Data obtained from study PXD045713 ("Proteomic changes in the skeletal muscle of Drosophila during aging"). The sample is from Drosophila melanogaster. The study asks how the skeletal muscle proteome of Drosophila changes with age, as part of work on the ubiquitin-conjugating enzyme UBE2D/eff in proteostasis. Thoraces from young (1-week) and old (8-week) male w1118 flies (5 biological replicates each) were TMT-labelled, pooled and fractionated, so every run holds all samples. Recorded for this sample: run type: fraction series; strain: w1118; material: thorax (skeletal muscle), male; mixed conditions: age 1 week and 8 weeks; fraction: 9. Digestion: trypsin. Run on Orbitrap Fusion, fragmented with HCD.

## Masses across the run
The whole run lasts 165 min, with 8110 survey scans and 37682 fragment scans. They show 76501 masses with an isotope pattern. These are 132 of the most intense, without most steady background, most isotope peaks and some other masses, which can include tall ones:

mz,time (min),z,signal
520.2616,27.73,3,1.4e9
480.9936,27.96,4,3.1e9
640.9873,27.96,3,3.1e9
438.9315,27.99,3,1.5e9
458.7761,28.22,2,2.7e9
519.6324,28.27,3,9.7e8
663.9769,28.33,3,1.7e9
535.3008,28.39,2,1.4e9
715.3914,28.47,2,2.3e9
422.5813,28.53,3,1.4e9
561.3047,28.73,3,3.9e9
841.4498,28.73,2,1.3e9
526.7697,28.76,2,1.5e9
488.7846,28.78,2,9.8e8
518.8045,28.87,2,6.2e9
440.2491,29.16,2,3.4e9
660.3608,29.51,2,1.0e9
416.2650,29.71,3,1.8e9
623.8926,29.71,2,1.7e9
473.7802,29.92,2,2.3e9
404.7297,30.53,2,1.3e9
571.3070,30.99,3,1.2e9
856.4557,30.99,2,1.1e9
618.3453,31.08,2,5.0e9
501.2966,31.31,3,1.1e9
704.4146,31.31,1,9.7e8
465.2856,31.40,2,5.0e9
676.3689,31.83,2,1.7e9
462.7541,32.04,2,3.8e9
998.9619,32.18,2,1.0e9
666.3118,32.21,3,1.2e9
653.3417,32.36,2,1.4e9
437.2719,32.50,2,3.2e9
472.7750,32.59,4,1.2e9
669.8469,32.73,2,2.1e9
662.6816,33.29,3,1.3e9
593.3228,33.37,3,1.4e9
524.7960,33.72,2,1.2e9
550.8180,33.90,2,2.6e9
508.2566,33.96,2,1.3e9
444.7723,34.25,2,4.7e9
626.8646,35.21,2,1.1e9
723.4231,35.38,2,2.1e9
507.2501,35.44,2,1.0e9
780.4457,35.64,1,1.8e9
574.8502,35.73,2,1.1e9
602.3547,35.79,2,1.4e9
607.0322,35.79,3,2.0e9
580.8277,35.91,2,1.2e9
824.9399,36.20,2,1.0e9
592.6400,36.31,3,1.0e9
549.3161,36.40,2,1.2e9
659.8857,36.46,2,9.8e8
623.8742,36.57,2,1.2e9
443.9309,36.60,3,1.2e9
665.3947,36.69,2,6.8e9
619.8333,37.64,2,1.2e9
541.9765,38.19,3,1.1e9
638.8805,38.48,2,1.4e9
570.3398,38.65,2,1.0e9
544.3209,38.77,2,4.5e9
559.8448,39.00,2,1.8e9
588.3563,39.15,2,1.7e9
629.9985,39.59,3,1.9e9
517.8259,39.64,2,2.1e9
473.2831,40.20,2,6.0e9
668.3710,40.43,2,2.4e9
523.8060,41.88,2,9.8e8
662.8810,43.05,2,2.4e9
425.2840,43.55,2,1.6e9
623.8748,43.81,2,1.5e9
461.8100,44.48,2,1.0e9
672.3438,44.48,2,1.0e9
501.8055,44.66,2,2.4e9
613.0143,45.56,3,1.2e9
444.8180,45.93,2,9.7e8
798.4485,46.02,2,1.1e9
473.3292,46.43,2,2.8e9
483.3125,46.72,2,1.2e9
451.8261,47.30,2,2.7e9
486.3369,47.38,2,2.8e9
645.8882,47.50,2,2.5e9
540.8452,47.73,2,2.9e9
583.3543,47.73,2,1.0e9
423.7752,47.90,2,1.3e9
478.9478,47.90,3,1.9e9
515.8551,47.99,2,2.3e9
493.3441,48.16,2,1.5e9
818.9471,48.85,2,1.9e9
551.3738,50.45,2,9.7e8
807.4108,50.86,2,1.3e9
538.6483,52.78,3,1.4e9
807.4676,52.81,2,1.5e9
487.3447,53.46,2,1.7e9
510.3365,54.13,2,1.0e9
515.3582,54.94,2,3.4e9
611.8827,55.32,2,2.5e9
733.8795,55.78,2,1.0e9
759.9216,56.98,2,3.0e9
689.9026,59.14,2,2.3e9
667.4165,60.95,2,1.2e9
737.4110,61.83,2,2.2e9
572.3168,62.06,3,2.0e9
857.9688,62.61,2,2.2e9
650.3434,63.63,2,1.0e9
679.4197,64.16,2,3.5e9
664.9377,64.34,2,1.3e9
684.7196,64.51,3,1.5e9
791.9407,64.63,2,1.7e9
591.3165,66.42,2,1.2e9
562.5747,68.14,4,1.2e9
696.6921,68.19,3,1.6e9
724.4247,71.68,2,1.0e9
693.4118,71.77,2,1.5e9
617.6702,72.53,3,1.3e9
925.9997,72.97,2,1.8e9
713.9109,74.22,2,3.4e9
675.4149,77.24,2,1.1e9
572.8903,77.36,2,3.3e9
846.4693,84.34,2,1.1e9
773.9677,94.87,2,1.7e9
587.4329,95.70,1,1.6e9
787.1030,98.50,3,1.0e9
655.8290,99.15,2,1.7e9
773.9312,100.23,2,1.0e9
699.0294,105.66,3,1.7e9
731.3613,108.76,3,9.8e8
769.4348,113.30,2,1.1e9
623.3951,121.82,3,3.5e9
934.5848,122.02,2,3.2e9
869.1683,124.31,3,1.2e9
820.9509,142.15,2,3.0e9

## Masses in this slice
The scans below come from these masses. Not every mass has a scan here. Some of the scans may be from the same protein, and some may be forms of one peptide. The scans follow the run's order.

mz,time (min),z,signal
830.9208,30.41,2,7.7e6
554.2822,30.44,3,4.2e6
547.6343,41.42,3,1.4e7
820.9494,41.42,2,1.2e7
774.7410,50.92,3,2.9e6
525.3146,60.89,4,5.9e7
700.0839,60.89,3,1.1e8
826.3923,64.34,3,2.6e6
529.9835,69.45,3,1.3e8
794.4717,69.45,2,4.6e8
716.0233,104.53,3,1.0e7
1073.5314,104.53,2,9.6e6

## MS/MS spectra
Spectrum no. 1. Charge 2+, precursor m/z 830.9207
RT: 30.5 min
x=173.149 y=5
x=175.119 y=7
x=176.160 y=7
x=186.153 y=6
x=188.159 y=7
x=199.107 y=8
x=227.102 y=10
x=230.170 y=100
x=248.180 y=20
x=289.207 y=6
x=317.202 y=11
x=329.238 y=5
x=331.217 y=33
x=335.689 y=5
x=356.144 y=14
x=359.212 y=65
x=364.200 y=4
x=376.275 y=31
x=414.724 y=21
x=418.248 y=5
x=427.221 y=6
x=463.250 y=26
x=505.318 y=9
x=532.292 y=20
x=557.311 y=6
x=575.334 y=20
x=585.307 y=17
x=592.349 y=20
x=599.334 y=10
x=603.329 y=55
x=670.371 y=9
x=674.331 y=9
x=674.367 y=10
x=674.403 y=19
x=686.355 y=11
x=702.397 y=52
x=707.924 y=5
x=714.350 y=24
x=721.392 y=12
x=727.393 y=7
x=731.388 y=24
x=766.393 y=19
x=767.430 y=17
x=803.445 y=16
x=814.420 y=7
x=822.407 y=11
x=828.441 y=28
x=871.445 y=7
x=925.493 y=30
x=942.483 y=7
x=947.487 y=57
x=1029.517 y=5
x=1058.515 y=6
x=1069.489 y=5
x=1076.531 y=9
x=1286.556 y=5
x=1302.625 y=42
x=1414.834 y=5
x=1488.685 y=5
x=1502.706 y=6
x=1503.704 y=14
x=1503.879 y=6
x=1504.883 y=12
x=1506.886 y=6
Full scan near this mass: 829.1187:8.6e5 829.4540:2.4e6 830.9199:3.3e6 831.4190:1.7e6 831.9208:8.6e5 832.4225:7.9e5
Candidate: (tmt)-EPEEPEESEK(tmt) (0.99)
From: TBC1 domain family member 30 (blobby, A0A0B4LH08)
Explained peaks:
x=173.149 y=5 = n/a
x=175.119 y=7 = n/a
x=176.160 y=7 = n/a
x=186.153 y=6 = n/a
x=188.159 y=7 = n/a
x=199.107 y=8 = n/a
x=227.102 y=10 = n/a
x=230.170 y=100 = whole tag
x=248.180 y=20 = n/a
x=289.207 y=6 = n/a
x=317.202 y=11 = n/a
x=329.238 y=5 = n/a
x=331.217 y=33 = a1
x=335.689 y=5 = n/a
x=356.144 y=14 = int PEE
x=359.212 y=65 = b1
x=364.200 y=4 = n/a
x=376.275 y=31 = y1
x=414.724 y=21 = n/a
x=418.248 y=5 = n/a
x=427.221 y=6 = n/a
x=463.250 y=26 = n/a
x=505.318 y=9 = y2
x=532.292 y=20 = n/a
x=557.311 y=6 = a3
x=575.334 y=20 = n/a
x=585.307 y=17 = b3
x=592.349 y=20 = y3
x=599.334 y=10 = n/a
x=603.329 y=55 = n/a
x=670.371 y=9 = n/a
x=674.331 y=9 = n/a
x=674.367 y=10 = n/a
x=674.403 y=19 = n/a
x=686.355 y=11 = a4
x=702.397 y=52 = n/a
x=707.924 y=5 = n/a
x=714.350 y=24 = b4
x=721.392 y=12 = y4
x=727.393 y=7 = n/a
x=731.388 y=24 = n/a
x=766.393 y=19 = n/a
x=767.430 y=17 = n/a
x=803.445 y=16 = n/a
x=814.420 y=7 = n/a
x=822.407 y=11 = precursor-NH3^2
x=828.441 y=28 = n/a
x=871.445 y=7 = n/a
x=925.493 y=30 = n/a
x=942.483 y=7 = n/a
x=947.487 y=57 = y6
x=1029.517 y=5 = n/a
x=1058.515 y=6 = y7-H2O
x=1069.489 y=5 = b7
x=1076.531 y=9 = y7
x=1286.556 y=5 = n/a
x=1302.625 y=42 = y9
x=1414.834 y=5 = n/a
x=1488.685 y=5 = n/a
x=1502.706 y=6 = n/a
x=1503.704 y=14 = n/a
x=1503.879 y=6 = n/a
x=1504.883 y=12 = n/a
x=1506.886 y=6 = n/a

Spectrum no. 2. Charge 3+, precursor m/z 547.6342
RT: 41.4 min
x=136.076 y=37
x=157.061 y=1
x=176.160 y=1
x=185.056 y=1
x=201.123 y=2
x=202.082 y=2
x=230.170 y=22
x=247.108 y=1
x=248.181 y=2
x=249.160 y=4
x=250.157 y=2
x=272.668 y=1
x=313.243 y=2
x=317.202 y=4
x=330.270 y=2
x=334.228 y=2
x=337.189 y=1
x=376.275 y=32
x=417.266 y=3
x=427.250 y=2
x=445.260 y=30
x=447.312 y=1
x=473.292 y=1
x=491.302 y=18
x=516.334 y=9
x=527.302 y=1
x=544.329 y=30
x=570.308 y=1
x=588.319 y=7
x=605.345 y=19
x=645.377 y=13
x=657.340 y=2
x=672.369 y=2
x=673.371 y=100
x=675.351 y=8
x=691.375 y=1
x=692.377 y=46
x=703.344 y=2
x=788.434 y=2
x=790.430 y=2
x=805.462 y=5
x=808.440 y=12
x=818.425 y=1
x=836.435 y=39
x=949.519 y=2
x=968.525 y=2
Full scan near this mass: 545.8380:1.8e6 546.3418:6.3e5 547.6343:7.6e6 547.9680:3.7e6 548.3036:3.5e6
Candidate: (tmt)-SQVEYISNDK(tmt) (0.99)
From: IP21428p (pyx-RA, B3DN17)
Explained peaks:
x=136.076 y=37 = imm Y
x=157.061 y=1 = n/a
x=176.160 y=1 = n/a
x=185.056 y=1 = n/a
x=201.123 y=2 = int IS
x=202.082 y=2 = int SN
x=230.170 y=22 = whole tag
x=247.108 y=1 = n/a
x=248.181 y=2 = n/a
x=249.160 y=4 = n/a
x=250.157 y=2 = n/a
x=272.668 y=1 = n/a
x=313.243 y=2 = n/a
x=317.202 y=4 = b1
x=330.270 y=2 = n/a
x=334.228 y=2 = n/a
x=337.189 y=1 = n/a
x=376.275 y=32 = y1
x=417.266 y=3 = a2
x=427.250 y=2 = b2-H2O
x=445.260 y=30 = b2
x=447.312 y=1 = n/a
x=473.292 y=1 = y2-H2O
x=491.302 y=18 = y2
x=516.334 y=9 = a3
x=527.302 y=1 = b3-NH3
x=544.329 y=30 = b3
x=570.308 y=1 = n/a
x=588.319 y=7 = y3-NH3
x=605.345 y=19 = y3
x=645.377 y=13 = a4
x=657.340 y=2 = n/a
x=672.369 y=2 = n/a
x=673.371 y=100 = b4
x=675.351 y=8 = y4-NH3
x=691.375 y=1 = n/a
x=692.377 y=46 = y4
x=703.344 y=2 = n/a
x=788.434 y=2 = y5-NH3
x=790.430 y=2 = n/a
x=805.462 y=5 = y5
x=808.440 y=12 = a5
x=818.425 y=1 = b5-H2O
x=836.435 y=39 = b5
x=949.519 y=2 = b6
x=968.525 y=2 = y6

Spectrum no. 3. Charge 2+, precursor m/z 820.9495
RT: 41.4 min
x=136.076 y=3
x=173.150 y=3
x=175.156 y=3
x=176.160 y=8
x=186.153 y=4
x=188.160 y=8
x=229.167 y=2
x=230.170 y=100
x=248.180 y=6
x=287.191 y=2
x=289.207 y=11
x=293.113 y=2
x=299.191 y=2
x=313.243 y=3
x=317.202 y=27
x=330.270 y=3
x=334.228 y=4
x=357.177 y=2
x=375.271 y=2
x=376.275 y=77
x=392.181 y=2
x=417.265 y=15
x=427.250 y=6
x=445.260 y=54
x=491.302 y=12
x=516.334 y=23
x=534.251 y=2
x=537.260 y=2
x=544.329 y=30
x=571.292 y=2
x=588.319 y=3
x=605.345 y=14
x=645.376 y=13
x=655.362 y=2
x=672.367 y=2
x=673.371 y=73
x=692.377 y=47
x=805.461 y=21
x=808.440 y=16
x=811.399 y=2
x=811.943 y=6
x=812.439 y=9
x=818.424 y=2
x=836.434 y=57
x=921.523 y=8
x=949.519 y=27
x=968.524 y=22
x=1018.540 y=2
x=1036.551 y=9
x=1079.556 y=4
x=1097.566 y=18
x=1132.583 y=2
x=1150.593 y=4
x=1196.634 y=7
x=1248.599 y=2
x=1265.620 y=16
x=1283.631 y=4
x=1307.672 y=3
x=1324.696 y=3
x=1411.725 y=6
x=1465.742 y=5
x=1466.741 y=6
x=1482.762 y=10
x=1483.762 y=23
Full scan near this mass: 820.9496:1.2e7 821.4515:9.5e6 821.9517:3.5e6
Same neutral mass as scan 2, in a different charge state and at about the same time. Shared peaks include that scan's b5, b6, y1, y2, y3, y4, y5 and y6.
Candidate: (tmt)-SQVEYISNDK(tmt) (0.99)
From: IP21428p (pyx-RA, B3DN17)
Explained peaks:
x=136.076 y=3 = imm Y
x=173.150 y=3 = n/a
x=175.156 y=3 = n/a
x=176.160 y=8 = n/a
x=186.153 y=4 = n/a
x=188.160 y=8 = n/a
x=229.167 y=2 = n/a
x=230.170 y=100 = whole tag
x=248.180 y=6 = n/a
x=287.191 y=2 = n/a
x=289.207 y=11 = a1
x=293.113 y=2 = int EY
x=299.191 y=2 = n/a
x=313.243 y=3 = n/a
x=317.202 y=27 = b1
x=330.270 y=3 = n/a
x=334.228 y=4 = n/a
x=357.177 y=2 = int QVE
x=375.271 y=2 = n/a
x=376.275 y=77 = y1
x=392.181 y=2 = int VEY
x=417.265 y=15 = a2
x=427.250 y=6 = b2-H2O
x=445.260 y=54 = b2
x=491.302 y=12 = y2
x=516.334 y=23 = a3
x=534.251 y=2 = n/a
x=537.260 y=2 = n/a
x=544.329 y=30 = b3
x=571.292 y=2 = n/a
x=588.319 y=3 = y3-NH3
x=605.345 y=14 = y3
x=645.376 y=13 = a4
x=655.362 y=2 = b4-H2O
x=672.367 y=2 = n/a
x=673.371 y=73 = b4
x=692.377 y=47 = y4
x=805.461 y=21 = y5
x=808.440 y=16 = a5
x=811.399 y=2 = n/a
x=811.943 y=6 = precursor-H2O^2
x=812.439 y=9 = precursor-NH3^2
x=818.424 y=2 = b5-H2O
x=836.434 y=57 = b5
x=921.523 y=8 = a6
x=949.519 y=27 = b6
x=968.524 y=22 = y6
x=1018.540 y=2 = b7-H2O
x=1036.551 y=9 = b7
x=1079.556 y=4 = y7-H2O
x=1097.566 y=18 = y7
x=1132.583 y=2 = b8-H2O
x=1150.593 y=4 = b8
x=1196.634 y=7 = y8
x=1248.599 y=2 = b9-NH3
x=1265.620 y=16 = b9
x=1283.631 y=4 = n/a
x=1307.672 y=3 = y9-NH3
x=1324.696 y=3 = y9
x=1411.725 y=6 = n/a
x=1465.742 y=5 = n/a
x=1466.741 y=6 = n/a
x=1482.762 y=10 = n/a
x=1483.762 y=23 = n/a

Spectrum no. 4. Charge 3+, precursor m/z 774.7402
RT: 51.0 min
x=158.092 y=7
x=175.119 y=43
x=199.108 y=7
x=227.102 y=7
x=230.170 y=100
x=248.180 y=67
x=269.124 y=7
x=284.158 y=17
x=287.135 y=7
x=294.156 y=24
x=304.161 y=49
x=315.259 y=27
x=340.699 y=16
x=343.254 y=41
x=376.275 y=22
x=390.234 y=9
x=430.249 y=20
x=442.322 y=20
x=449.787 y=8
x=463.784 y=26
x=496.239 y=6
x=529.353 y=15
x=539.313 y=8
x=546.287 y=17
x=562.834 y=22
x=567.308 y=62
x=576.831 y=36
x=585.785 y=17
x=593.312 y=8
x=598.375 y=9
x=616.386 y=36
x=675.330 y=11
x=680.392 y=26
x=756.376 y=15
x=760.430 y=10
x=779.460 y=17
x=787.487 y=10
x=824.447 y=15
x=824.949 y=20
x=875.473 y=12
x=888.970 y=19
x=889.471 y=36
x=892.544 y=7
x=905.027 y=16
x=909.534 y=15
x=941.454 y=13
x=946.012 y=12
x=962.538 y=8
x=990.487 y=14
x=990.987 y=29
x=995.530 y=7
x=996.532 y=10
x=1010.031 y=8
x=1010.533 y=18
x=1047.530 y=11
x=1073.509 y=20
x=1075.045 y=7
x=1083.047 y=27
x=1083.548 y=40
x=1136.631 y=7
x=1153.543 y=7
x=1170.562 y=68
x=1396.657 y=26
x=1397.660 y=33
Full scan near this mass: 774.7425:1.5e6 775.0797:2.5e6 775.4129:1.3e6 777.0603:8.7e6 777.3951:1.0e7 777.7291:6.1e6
Candidate: (tmt)-IVSSPGRPEPPTAEELEER (0.99)
From: TBC1 domain family member 30 (blobby, A0A0B4LH08)
Explained peaks:
x=158.092 y=7 = y1-NH3
x=175.119 y=43 = y1
x=199.108 y=7 = int PT
x=227.102 y=7 = int PE
x=230.170 y=100 = whole tag
x=248.180 y=67 = n/a
x=269.124 y=7 = n/a
x=284.158 y=17 = n/a
x=287.135 y=7 = y2-NH3
x=294.156 y=24 = n/a
x=304.161 y=49 = y2
x=315.259 y=27 = a1
x=340.699 y=16 = n/a
x=343.254 y=41 = b1
x=376.275 y=22 = n/a
x=390.234 y=9 = n/a
x=430.249 y=20 = n/a
x=442.322 y=20 = b2
x=449.787 y=8 = n/a
x=463.784 y=26 = b7^2
x=496.239 y=6 = int PPTAE
x=529.353 y=15 = b3
x=539.313 y=8 = n/a
x=546.287 y=17 = y4
x=562.834 y=22 = n/a
x=567.308 y=62 = n/a
x=576.831 y=36 = b9^2
x=585.785 y=17 = y10^2
x=593.312 y=8 = n/a
x=598.375 y=9 = b4-H2O
x=616.386 y=36 = b4
x=675.330 y=11 = y5
x=680.392 y=26 = n/a
x=756.376 y=15 = n/a
x=760.430 y=10 = n/a
x=779.460 y=17 = n/a
x=787.487 y=10 = n/a
x=824.447 y=15 = b14^2
x=824.949 y=20 = b14^2 13C
x=875.473 y=12 = n/a
x=888.970 y=19 = b15^2
x=889.471 y=36 = b15^2 13C
x=892.544 y=7 = n/a
x=905.027 y=16 = n/a
x=909.534 y=15 = b7-NH3
x=941.454 y=13 = n/a
x=946.012 y=12 = n/a
x=962.538 y=8 = n/a
x=990.487 y=14 = y18^2
x=990.987 y=29 = y18^2 13C
x=995.530 y=7 = n/a
x=996.532 y=10 = n/a
x=1010.031 y=8 = b17^2
x=1010.533 y=18 = b17^2 13C
x=1047.530 y=11 = n/a
x=1073.509 y=20 = y9
x=1075.045 y=7 = n/a
x=1083.047 y=27 = n/a
x=1083.548 y=40 = n/a
x=1136.631 y=7 = n/a
x=1153.543 y=7 = y10-NH3
x=1170.562 y=68 = y10
x=1396.657 y=26 = y12
x=1397.660 y=33 = y12 13C

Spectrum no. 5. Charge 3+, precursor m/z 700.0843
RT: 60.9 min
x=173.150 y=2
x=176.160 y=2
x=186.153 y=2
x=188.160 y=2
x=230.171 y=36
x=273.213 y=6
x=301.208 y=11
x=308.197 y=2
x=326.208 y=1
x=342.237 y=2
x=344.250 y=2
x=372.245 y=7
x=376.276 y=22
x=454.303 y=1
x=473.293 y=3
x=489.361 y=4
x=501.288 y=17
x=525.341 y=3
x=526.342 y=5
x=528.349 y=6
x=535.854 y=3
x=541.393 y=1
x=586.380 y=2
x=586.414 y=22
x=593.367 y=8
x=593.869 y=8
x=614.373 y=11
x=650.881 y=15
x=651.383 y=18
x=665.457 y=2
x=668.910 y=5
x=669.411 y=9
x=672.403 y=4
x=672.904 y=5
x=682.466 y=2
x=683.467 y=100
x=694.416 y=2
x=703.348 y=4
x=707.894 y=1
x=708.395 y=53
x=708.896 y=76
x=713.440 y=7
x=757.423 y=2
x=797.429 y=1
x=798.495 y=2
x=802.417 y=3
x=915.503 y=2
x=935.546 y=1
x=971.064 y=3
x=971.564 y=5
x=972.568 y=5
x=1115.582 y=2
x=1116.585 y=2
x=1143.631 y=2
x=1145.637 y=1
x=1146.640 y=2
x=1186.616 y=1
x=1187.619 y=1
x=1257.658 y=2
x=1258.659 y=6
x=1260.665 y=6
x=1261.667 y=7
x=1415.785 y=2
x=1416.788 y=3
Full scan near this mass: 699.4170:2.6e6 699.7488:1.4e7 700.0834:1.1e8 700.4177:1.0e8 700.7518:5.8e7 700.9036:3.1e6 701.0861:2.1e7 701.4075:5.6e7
Candidate: (tmt)-AAEIVK(tmt)DDDPPIK(tmt) (0.99)
From: Protein disulfide-isomerase (Q9TWZ1)
Explained peaks:
x=173.150 y=2 = n/a
x=176.160 y=2 = n/a
x=186.153 y=2 = n/a
x=188.160 y=2 = n/a
x=230.171 y=36 = whole tag
x=273.213 y=6 = a1
x=301.208 y=11 = b1
x=308.197 y=2 = int PPI
x=326.208 y=1 = n/a
x=342.237 y=2 = y4^2
x=344.250 y=2 = a2
x=372.245 y=7 = b2
x=376.276 y=22 = y1
x=454.303 y=1 = n/a
x=473.293 y=3 = a3
x=489.361 y=4 = y2
x=501.288 y=17 = b3
x=525.341 y=3 = n/a
x=526.342 y=5 = n/a
x=528.349 y=6 = n/a
x=535.854 y=3 = b6^2
x=541.393 y=1 = n/a
x=586.380 y=2 = a4
x=586.414 y=22 = y3
x=593.367 y=8 = b7^2
x=593.869 y=8 = b7^2 13C
x=614.373 y=11 = b4
x=650.881 y=15 = b8^2
x=651.383 y=18 = b8^2 13C
x=665.457 y=2 = y4-H2O
x=668.910 y=5 = n/a
x=669.411 y=9 = n/a
x=672.403 y=4 = n/a
x=672.904 y=5 = n/a
x=682.466 y=2 = n/a
x=683.467 y=100 = y4
x=694.416 y=2 = precursor-NH3^3
x=703.348 y=4 = int K(tmt)DDD
x=707.894 y=1 = n/a
x=708.395 y=53 = b9^2
x=708.896 y=76 = b9^2 13C
x=713.440 y=7 = b5
x=757.423 y=2 = n/a
x=797.429 y=1 = n/a
x=798.495 y=2 = y5
x=802.417 y=3 = n/a
x=915.503 y=2 = n/a
x=935.546 y=1 = n/a
x=971.064 y=3 = n/a
x=971.564 y=5 = n/a
x=972.568 y=5 = n/a
x=1115.582 y=2 = n/a
x=1116.585 y=2 = n/a
x=1143.631 y=2 = n/a
x=1145.637 y=1 = n/a
x=1146.640 y=2 = n/a
x=1186.616 y=1 = n/a
x=1187.619 y=1 = n/a
x=1257.658 y=2 = n/a
x=1258.659 y=6 = n/a
x=1260.665 y=6 = n/a
x=1261.667 y=7 = n/a
x=1415.785 y=2 = b9
x=1416.788 y=3 = b9 13C

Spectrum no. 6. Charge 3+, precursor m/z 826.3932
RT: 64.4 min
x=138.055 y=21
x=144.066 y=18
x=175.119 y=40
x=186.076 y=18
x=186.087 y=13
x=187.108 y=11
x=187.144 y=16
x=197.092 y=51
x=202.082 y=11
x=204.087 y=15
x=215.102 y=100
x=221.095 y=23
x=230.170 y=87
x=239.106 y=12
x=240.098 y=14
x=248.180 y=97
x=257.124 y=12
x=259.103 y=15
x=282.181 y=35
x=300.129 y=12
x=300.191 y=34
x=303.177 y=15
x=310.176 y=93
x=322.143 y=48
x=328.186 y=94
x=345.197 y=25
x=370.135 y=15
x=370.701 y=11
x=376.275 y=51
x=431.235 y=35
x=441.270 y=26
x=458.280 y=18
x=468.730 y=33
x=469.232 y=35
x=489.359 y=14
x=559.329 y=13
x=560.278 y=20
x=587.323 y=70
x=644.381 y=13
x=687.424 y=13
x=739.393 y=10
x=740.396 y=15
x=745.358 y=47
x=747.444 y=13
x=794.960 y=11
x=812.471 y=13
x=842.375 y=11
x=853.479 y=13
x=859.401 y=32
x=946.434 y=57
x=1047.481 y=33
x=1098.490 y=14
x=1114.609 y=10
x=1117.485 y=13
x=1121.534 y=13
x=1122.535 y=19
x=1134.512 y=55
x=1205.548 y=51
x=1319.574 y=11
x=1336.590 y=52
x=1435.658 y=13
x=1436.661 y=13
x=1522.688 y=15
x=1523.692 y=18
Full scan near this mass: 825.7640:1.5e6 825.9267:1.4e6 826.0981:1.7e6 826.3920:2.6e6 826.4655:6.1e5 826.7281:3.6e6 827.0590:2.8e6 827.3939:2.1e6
Candidate: (ac)-ATLLSNGQQSVMASTSNGQEQQR (0.99)
From: TRPL translocation defect protein 14 (Ttd14, Q7K556)
Explained peaks:
x=138.055 y=21 = n/a
x=144.066 y=18 = n/a
x=175.119 y=40 = y1
x=186.076 y=18 = n/a
x=186.087 y=13 = int GQ
x=187.108 y=11 = a2
x=187.144 y=16 = n/a
x=197.092 y=51 = b2-H2O
x=202.082 y=11 = int SN
x=204.087 y=15 = n/a
x=215.102 y=100 = b2
x=221.095 y=23 = n/a
x=230.170 y=87 = n/a
x=239.106 y=12 = n/a
x=240.098 y=14 = n/a
x=248.180 y=97 = n/a
x=257.124 y=12 = int QQ
x=259.103 y=15 = int SNG
x=282.181 y=35 = n/a
x=300.129 y=12 = int NGQ
x=300.191 y=34 = a3
x=303.177 y=15 = y2
x=310.176 y=93 = b3-H2O
x=322.143 y=48 = n/a
x=328.186 y=94 = b3
x=345.197 y=25 = n/a
x=370.135 y=15 = n/a
x=370.701 y=11 = n/a
x=376.275 y=51 = n/a
x=431.235 y=35 = y3
x=441.270 y=26 = b4
x=458.280 y=18 = n/a
x=468.730 y=33 = n/a
x=469.232 y=35 = n/a
x=489.359 y=14 = n/a
x=559.329 y=13 = n/a
x=560.278 y=20 = y4
x=587.323 y=70 = n/a
x=644.381 y=13 = n/a
x=687.424 y=13 = n/a
x=739.393 y=10 = n/a
x=740.396 y=15 = n/a
x=745.358 y=47 = y6
x=747.444 y=13 = n/a
x=794.960 y=11 = n/a
x=812.471 y=13 = n/a
x=842.375 y=11 = y7-NH3
x=853.479 y=13 = n/a
x=859.401 y=32 = y7
x=946.434 y=57 = y8
x=1047.481 y=33 = y9
x=1098.490 y=14 = n/a
x=1114.609 y=10 = n/a
x=1117.485 y=13 = y10-NH3
x=1121.534 y=13 = n/a
x=1122.535 y=19 = n/a
x=1134.512 y=55 = y10
x=1205.548 y=51 = y11
x=1319.574 y=11 = y12-NH3
x=1336.590 y=52 = y12
x=1435.658 y=13 = y13
x=1436.661 y=13 = y13 13C
x=1522.688 y=15 = y14
x=1523.692 y=18 = y14 13C

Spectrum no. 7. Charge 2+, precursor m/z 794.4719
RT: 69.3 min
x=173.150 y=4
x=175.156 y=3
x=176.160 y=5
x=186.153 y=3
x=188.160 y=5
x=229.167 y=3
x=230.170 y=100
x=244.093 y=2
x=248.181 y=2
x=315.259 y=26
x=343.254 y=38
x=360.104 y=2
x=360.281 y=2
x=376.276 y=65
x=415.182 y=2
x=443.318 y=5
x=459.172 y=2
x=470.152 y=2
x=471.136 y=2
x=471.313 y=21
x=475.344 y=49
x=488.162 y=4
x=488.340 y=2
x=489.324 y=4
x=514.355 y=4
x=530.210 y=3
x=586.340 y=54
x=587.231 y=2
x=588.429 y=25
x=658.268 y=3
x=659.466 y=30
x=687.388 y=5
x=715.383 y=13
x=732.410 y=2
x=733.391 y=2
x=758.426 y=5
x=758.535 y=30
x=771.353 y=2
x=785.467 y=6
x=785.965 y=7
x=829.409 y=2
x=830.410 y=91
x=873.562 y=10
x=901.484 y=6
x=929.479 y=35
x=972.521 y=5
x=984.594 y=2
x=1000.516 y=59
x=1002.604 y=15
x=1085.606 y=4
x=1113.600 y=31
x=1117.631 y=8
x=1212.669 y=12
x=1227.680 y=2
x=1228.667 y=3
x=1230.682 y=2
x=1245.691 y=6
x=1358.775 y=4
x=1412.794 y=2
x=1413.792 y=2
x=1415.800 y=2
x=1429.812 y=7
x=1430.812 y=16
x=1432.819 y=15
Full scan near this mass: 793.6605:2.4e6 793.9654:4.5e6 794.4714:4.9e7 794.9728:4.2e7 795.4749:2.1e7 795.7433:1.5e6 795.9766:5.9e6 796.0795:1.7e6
Candidate: (tmt)-LQDEDVAIVK(tmt) (0.99)
From: Protein disulfide-isomerase (Q9TWZ1)
Explained peaks:
x=173.150 y=4 = n/a
x=175.156 y=3 = n/a
x=176.160 y=5 = n/a
x=186.153 y=3 = n/a
x=188.160 y=5 = n/a
x=229.167 y=3 = n/a
x=230.170 y=100 = whole tag
x=244.093 y=2 = int QD
x=248.181 y=2 = n/a
x=315.259 y=26 = a1
x=343.254 y=38 = b1
x=360.104 y=2 = int DED
x=360.281 y=2 = n/a
x=376.276 y=65 = y1
x=415.182 y=2 = int EDVA
x=443.318 y=5 = a2
x=459.172 y=2 = int DEDV
x=470.152 y=2 = n/a
x=471.136 y=2 = n/a
x=471.313 y=21 = b2
x=475.344 y=49 = y2
x=488.162 y=4 = int QDED
x=488.340 y=2 = n/a
x=489.324 y=4 = n/a
x=514.355 y=4 = n/a
x=530.210 y=3 = n/a
x=586.340 y=54 = b3
x=587.231 y=2 = n/a
x=588.429 y=25 = y3
x=658.268 y=3 = n/a
x=659.466 y=30 = y4
x=687.388 y=5 = a4
x=715.383 y=13 = b4
x=732.410 y=2 = n/a
x=733.391 y=2 = n/a
x=758.426 y=5 = n/a
x=758.535 y=30 = y5
x=771.353 y=2 = n/a
x=785.467 y=6 = precursor-H2O^2
x=785.965 y=7 = precursor-NH3^2
x=829.409 y=2 = n/a
x=830.410 y=91 = b5
x=873.562 y=10 = y6
x=901.484 y=6 = a6
x=929.479 y=35 = b6
x=972.521 y=5 = a7
x=984.594 y=2 = y7-H2O
x=1000.516 y=59 = b7
x=1002.604 y=15 = y7
x=1085.606 y=4 = a8
x=1113.600 y=31 = b8
x=1117.631 y=8 = y8
x=1212.669 y=12 = b9
x=1227.680 y=2 = y9-H2O
x=1228.667 y=3 = y9-NH3
x=1230.682 y=2 = n/a
x=1245.691 y=6 = y9
x=1358.775 y=4 = n/a
x=1412.794 y=2 = n/a
x=1413.792 y=2 = n/a
x=1415.800 y=2 = n/a
x=1429.812 y=7 = n/a
x=1430.812 y=16 = n/a
x=1432.819 y=15 = n/a

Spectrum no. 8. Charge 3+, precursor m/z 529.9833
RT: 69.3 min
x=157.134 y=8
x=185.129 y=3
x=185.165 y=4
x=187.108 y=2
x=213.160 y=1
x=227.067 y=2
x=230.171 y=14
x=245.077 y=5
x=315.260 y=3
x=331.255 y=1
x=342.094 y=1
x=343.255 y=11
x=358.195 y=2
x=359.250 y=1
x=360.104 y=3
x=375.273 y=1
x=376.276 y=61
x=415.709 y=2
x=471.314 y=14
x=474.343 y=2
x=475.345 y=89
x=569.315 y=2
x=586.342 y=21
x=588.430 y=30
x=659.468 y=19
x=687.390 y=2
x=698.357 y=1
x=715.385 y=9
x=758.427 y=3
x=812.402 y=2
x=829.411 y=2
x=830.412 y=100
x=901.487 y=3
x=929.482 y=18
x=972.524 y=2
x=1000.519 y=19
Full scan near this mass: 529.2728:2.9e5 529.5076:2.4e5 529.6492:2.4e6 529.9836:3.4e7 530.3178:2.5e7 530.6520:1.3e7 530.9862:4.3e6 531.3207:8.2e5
The same neutral mass as scan 7, in a different charge state and at about the same time. The peaks in common include scan 7's b4, b5, b6, b7, y1, y2, y3 and y4.
Candidate: (tmt)-LQDEDVAIVK(tmt) (0.99)
From: Protein disulfide-isomerase (Q9TWZ1)
Explained peaks:
x=157.134 y=8 = int AI-CO
x=185.129 y=3 = int AI
x=185.165 y=4 = int IV-CO
x=187.108 y=2 = n/a
x=213.160 y=1 = int IV
x=227.067 y=2 = int DE-H2O
x=230.171 y=14 = whole tag
x=245.077 y=5 = int DE
x=315.260 y=3 = a1
x=331.255 y=1 = n/a
x=342.094 y=1 = int DED-H2O
x=343.255 y=11 = b1
x=358.195 y=2 = n/a
x=359.250 y=1 = y1-NH3
x=360.104 y=3 = int DED
x=375.273 y=1 = n/a
x=376.276 y=61 = y1
x=415.709 y=2 = n/a
x=471.314 y=14 = b2
x=474.343 y=2 = n/a
x=475.345 y=89 = y2
x=569.315 y=2 = b3-NH3
x=586.342 y=21 = b3
x=588.430 y=30 = y3
x=659.468 y=19 = y4
x=687.390 y=2 = a4
x=698.357 y=1 = b4-NH3
x=715.385 y=9 = b4
x=758.427 y=3 = n/a
x=812.402 y=2 = b5-H2O
x=829.411 y=2 = n/a
x=830.412 y=100 = b5
x=901.487 y=3 = a6
x=929.482 y=18 = b6
x=972.524 y=2 = a7
x=1000.519 y=19 = b7

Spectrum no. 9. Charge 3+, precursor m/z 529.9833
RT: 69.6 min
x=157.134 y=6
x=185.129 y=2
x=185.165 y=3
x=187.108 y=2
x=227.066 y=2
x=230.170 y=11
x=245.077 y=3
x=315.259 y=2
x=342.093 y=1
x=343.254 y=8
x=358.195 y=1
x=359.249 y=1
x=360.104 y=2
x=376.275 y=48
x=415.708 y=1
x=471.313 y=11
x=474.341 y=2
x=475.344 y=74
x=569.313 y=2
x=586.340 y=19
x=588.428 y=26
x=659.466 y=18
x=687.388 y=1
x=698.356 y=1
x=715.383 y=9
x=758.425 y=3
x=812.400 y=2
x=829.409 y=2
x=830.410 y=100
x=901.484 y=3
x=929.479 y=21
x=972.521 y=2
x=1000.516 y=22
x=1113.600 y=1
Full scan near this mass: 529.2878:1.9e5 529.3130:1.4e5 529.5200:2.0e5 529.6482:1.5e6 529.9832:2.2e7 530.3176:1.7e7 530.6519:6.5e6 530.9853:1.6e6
The same precursor as scan 8 and at about the same time. The peaks in common include that scan's b4, b5, b6, b7, y1, y2, y3 and y4.
Candidate: (tmt)-LQDEDVAIVK(tmt) (0.99)
From: Protein disulfide-isomerase (Q9TWZ1)
Explained peaks:
x=157.134 y=6 = int AI-CO
x=185.129 y=2 = int AI
x=185.165 y=3 = n/a
x=187.108 y=2 = n/a
x=227.066 y=2 = int DE-H2O
x=230.170 y=11 = whole tag
x=245.077 y=3 = int DE
x=315.259 y=2 = a1
x=342.093 y=1 = int DED-H2O
x=343.254 y=8 = b1
x=358.195 y=1 = n/a
x=359.249 y=1 = y1-NH3
x=360.104 y=2 = int DED
x=376.275 y=48 = y1
x=415.708 y=1 = n/a
x=471.313 y=11 = b2
x=474.341 y=2 = n/a
x=475.344 y=74 = y2
x=569.313 y=2 = b3-NH3
x=586.340 y=19 = b3
x=588.428 y=26 = y3
x=659.466 y=18 = y4
x=687.388 y=1 = a4
x=698.356 y=1 = b4-NH3
x=715.383 y=9 = b4
x=758.425 y=3 = n/a
x=812.400 y=2 = b5-H2O
x=829.409 y=2 = n/a
x=830.410 y=100 = b5
x=901.484 y=3 = a6
x=929.479 y=21 = b6
x=972.521 y=2 = a7
x=1000.516 y=22 = b7
x=1113.600 y=1 = b8

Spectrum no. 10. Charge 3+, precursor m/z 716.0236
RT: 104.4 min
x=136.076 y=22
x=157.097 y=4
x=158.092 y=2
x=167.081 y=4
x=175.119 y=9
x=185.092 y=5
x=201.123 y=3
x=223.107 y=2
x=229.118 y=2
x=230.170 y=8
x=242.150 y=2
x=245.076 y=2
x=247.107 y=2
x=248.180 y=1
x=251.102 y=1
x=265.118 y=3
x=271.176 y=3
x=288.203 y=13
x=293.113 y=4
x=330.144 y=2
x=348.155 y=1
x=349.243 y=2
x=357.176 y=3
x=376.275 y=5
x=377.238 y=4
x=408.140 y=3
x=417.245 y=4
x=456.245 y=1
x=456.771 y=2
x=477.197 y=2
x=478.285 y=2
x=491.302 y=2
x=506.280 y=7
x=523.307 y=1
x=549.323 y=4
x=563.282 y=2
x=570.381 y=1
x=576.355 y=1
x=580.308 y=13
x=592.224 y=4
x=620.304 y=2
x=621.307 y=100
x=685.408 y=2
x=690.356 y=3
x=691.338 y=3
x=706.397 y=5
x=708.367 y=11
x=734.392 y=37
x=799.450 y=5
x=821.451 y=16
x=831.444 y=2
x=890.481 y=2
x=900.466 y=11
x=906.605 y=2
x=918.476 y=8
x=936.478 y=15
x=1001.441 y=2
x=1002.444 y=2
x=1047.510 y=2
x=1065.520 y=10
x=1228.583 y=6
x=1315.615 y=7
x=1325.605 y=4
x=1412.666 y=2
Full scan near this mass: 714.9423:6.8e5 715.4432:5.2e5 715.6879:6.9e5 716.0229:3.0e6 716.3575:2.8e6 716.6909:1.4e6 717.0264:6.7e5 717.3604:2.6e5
Candidate: (tmt)-FEDIPSYEDLQYELR (0.99)
From: RH54067p (CG9498, Q8SXE7)
Explained peaks:
x=136.076 y=22 = imm Y
x=157.097 y=4 = int PS-CO
x=158.092 y=2 = y1-NH3
x=167.081 y=4 = int PS-H2O
x=175.119 y=9 = y1
x=185.092 y=5 = int PS
x=201.123 y=3 = int DI-CO
x=223.107 y=2 = int SY-CO
x=229.118 y=2 = int DI
x=230.170 y=8 = whole tag
x=242.150 y=2 = int LQ
x=245.076 y=2 = int ED
x=247.107 y=2 = n/a
x=248.180 y=1 = n/a
x=251.102 y=1 = int SY
x=265.118 y=3 = int YE-CO
x=271.176 y=3 = y2-NH3
x=288.203 y=13 = y2
x=293.113 y=4 = int YE
x=330.144 y=2 = int PSY-H2O
x=348.155 y=1 = int PSY
x=349.243 y=2 = a1
x=357.176 y=3 = int DLQ
x=376.275 y=5 = n/a
x=377.238 y=4 = b1
x=408.140 y=3 = int YED
x=417.245 y=4 = y3
x=456.245 y=1 = n/a
x=456.771 y=2 = n/a
x=477.197 y=2 = int PSYE
x=478.285 y=2 = a2
x=491.302 y=2 = n/a
x=506.280 y=7 = b2
x=523.307 y=1 = n/a
x=549.323 y=4 = n/a
x=563.282 y=2 = y4-NH3
x=570.381 y=1 = n/a
x=576.355 y=1 = n/a
x=580.308 y=13 = y4
x=592.224 y=4 = int PSYED
x=620.304 y=2 = n/a
x=621.307 y=100 = b3
x=685.408 y=2 = n/a
x=690.356 y=3 = y5-H2O
x=691.338 y=3 = y5-NH3
x=706.397 y=5 = a4
x=708.367 y=11 = y5
x=734.392 y=37 = b4
x=799.450 y=5 = n/a
x=821.451 y=16 = y6
x=831.444 y=2 = b5
x=890.481 y=2 = a6
x=900.466 y=11 = b6-H2O
x=906.605 y=2 = n/a
x=918.476 y=8 = b6
x=936.478 y=15 = y7
x=1001.441 y=2 = n/a
x=1002.444 y=2 = n/a
x=1047.510 y=2 = y8-H2O
x=1065.520 y=10 = y8
x=1228.583 y=6 = y9
x=1315.615 y=7 = y10
x=1325.605 y=4 = b9
x=1412.666 y=2 = y11

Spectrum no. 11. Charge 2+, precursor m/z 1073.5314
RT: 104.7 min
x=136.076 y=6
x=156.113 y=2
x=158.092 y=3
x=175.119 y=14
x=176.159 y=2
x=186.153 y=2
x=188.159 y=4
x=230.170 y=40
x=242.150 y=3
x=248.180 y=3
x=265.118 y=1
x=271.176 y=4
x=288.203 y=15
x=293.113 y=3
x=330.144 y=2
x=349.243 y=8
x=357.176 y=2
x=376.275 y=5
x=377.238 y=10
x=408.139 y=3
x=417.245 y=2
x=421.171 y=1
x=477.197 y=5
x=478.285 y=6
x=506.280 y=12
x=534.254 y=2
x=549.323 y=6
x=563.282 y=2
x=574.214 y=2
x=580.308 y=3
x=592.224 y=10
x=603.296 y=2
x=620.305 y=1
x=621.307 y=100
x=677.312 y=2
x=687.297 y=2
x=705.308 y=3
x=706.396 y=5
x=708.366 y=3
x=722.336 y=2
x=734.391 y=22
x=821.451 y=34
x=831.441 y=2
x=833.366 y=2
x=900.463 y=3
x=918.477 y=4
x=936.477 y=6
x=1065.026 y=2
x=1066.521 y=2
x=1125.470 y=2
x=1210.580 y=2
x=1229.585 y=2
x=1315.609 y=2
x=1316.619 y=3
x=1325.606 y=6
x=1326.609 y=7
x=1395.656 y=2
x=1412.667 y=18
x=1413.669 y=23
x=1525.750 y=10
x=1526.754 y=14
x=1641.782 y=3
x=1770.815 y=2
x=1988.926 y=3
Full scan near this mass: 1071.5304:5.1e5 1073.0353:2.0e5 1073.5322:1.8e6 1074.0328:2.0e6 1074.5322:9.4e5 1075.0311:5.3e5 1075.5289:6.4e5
Same neutral mass as scan 10, in a different charge state and at about the same time. Recurring here: that scan's y2, y3, y4, y5, y6, y7, y10 and y11.
Candidate: (tmt)-FEDIPSYEDLQYELR (0.99)
From: RH54067p (CG9498, Q8SXE7)
Explained peaks:
x=136.076 y=6 = imm Y
x=156.113 y=2 = n/a
x=158.092 y=3 = y1-NH3
x=175.119 y=14 = y1
x=176.159 y=2 = n/a
x=186.153 y=2 = n/a
x=188.159 y=4 = n/a
x=230.170 y=40 = whole tag
x=242.150 y=3 = int LQ
x=248.180 y=3 = n/a
x=265.118 y=1 = int YE-CO
x=271.176 y=4 = y2-NH3
x=288.203 y=15 = y2
x=293.113 y=3 = int YE
x=330.144 y=2 = n/a
x=349.243 y=8 = a1
x=357.176 y=2 = int DLQ
x=376.275 y=5 = n/a
x=377.238 y=10 = b1
x=408.139 y=3 = int YED
x=417.245 y=2 = y3
x=421.171 y=1 = int QYE
x=477.197 y=5 = int PSYE
x=478.285 y=6 = a2
x=506.280 y=12 = b2
x=534.254 y=2 = int LQYE
x=549.323 y=6 = n/a
x=563.282 y=2 = y4-NH3
x=574.214 y=2 = n/a
x=580.308 y=3 = y4
x=592.224 y=10 = int PSYED
x=603.296 y=2 = b3-H2O
x=620.305 y=1 = n/a
x=621.307 y=100 = b3
x=677.312 y=2 = n/a
x=687.297 y=2 = n/a
x=705.308 y=3 = int PSYEDL
x=706.396 y=5 = a4
x=708.366 y=3 = y5
x=722.336 y=2 = n/a
x=734.391 y=22 = b4
x=821.451 y=34 = y6
x=831.441 y=2 = b5
x=833.366 y=2 = n/a
x=900.463 y=3 = b6-H2O
x=918.477 y=4 = b6
x=936.477 y=6 = y7
x=1065.026 y=2 = n/a
x=1066.521 y=2 = n/a
x=1125.470 y=2 = n/a
x=1210.580 y=2 = b8
x=1229.585 y=2 = n/a
x=1315.609 y=2 = y10
x=1316.619 y=3 = y10 13C
x=1325.606 y=6 = b9
x=1326.609 y=7 = b9 13C
x=1395.656 y=2 = n/a
x=1412.667 y=18 = y11
x=1413.669 y=23 = y11 13C
x=1525.750 y=10 = y12
x=1526.754 y=14 = y12 13C
x=1641.782 y=3 = n/a
x=1770.815 y=2 = n/a
x=1988.926 y=3 = n/a

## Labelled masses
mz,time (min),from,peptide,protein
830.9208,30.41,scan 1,(tmt)-EPEEPEESEK(tmt),blobby
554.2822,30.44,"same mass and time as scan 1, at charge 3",(tmt)-EPEEPEESEK(tmt),blobby
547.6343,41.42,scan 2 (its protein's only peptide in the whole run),(tmt)-SQVEYISNDK(tmt),pyx-RA (rests on one peptide)
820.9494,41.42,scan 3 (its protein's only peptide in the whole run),(tmt)-SQVEYISNDK(tmt),pyx-RA (rests on one peptide)
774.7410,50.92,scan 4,(tmt)-IVSSPGRPEPPTAEELEER,blobby
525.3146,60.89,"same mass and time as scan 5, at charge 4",(tmt)-AAEIVK(tmt)DDDPPIK(tmt),Protein disulfide-isomerase (Q9TWZ1)
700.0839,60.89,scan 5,(tmt)-AAEIVK(tmt)DDDPPIK(tmt),Protein disulfide-isomerase (Q9TWZ1)
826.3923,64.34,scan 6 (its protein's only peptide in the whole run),(ac)-ATLLSNGQQSVMASTSNGQEQQR,Ttd14 (rests on one peptide)
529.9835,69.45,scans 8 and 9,(tmt)-LQDEDVAIVK(tmt),Protein disulfide-isomerase (Q9TWZ1)
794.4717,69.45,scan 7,(tmt)-LQDEDVAIVK(tmt),Protein disulfide-isomerase (Q9TWZ1)
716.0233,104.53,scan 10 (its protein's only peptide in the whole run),(tmt)-FEDIPSYEDLQYELR,RH54067p (Q8SXE7) (rests on one peptide)
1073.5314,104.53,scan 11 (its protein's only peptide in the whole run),(tmt)-FEDIPSYEDLQYELR,RH54067p (Q8SXE7) (rests on one peptide)

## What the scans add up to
- Scans 1 and 4: 2 peptides of TBC1 domain family member 30 (blobby, A0A0B4LH08). These scans cover residues 1220-1229 and 2536-2554 of its 3213 residues.
- Scans 5, 7, 8 and 9: 2 peptides of Protein disulfide-isomerase (Q9TWZ1). These scans cover residues 64-76 and 411-420 of its 489 residues.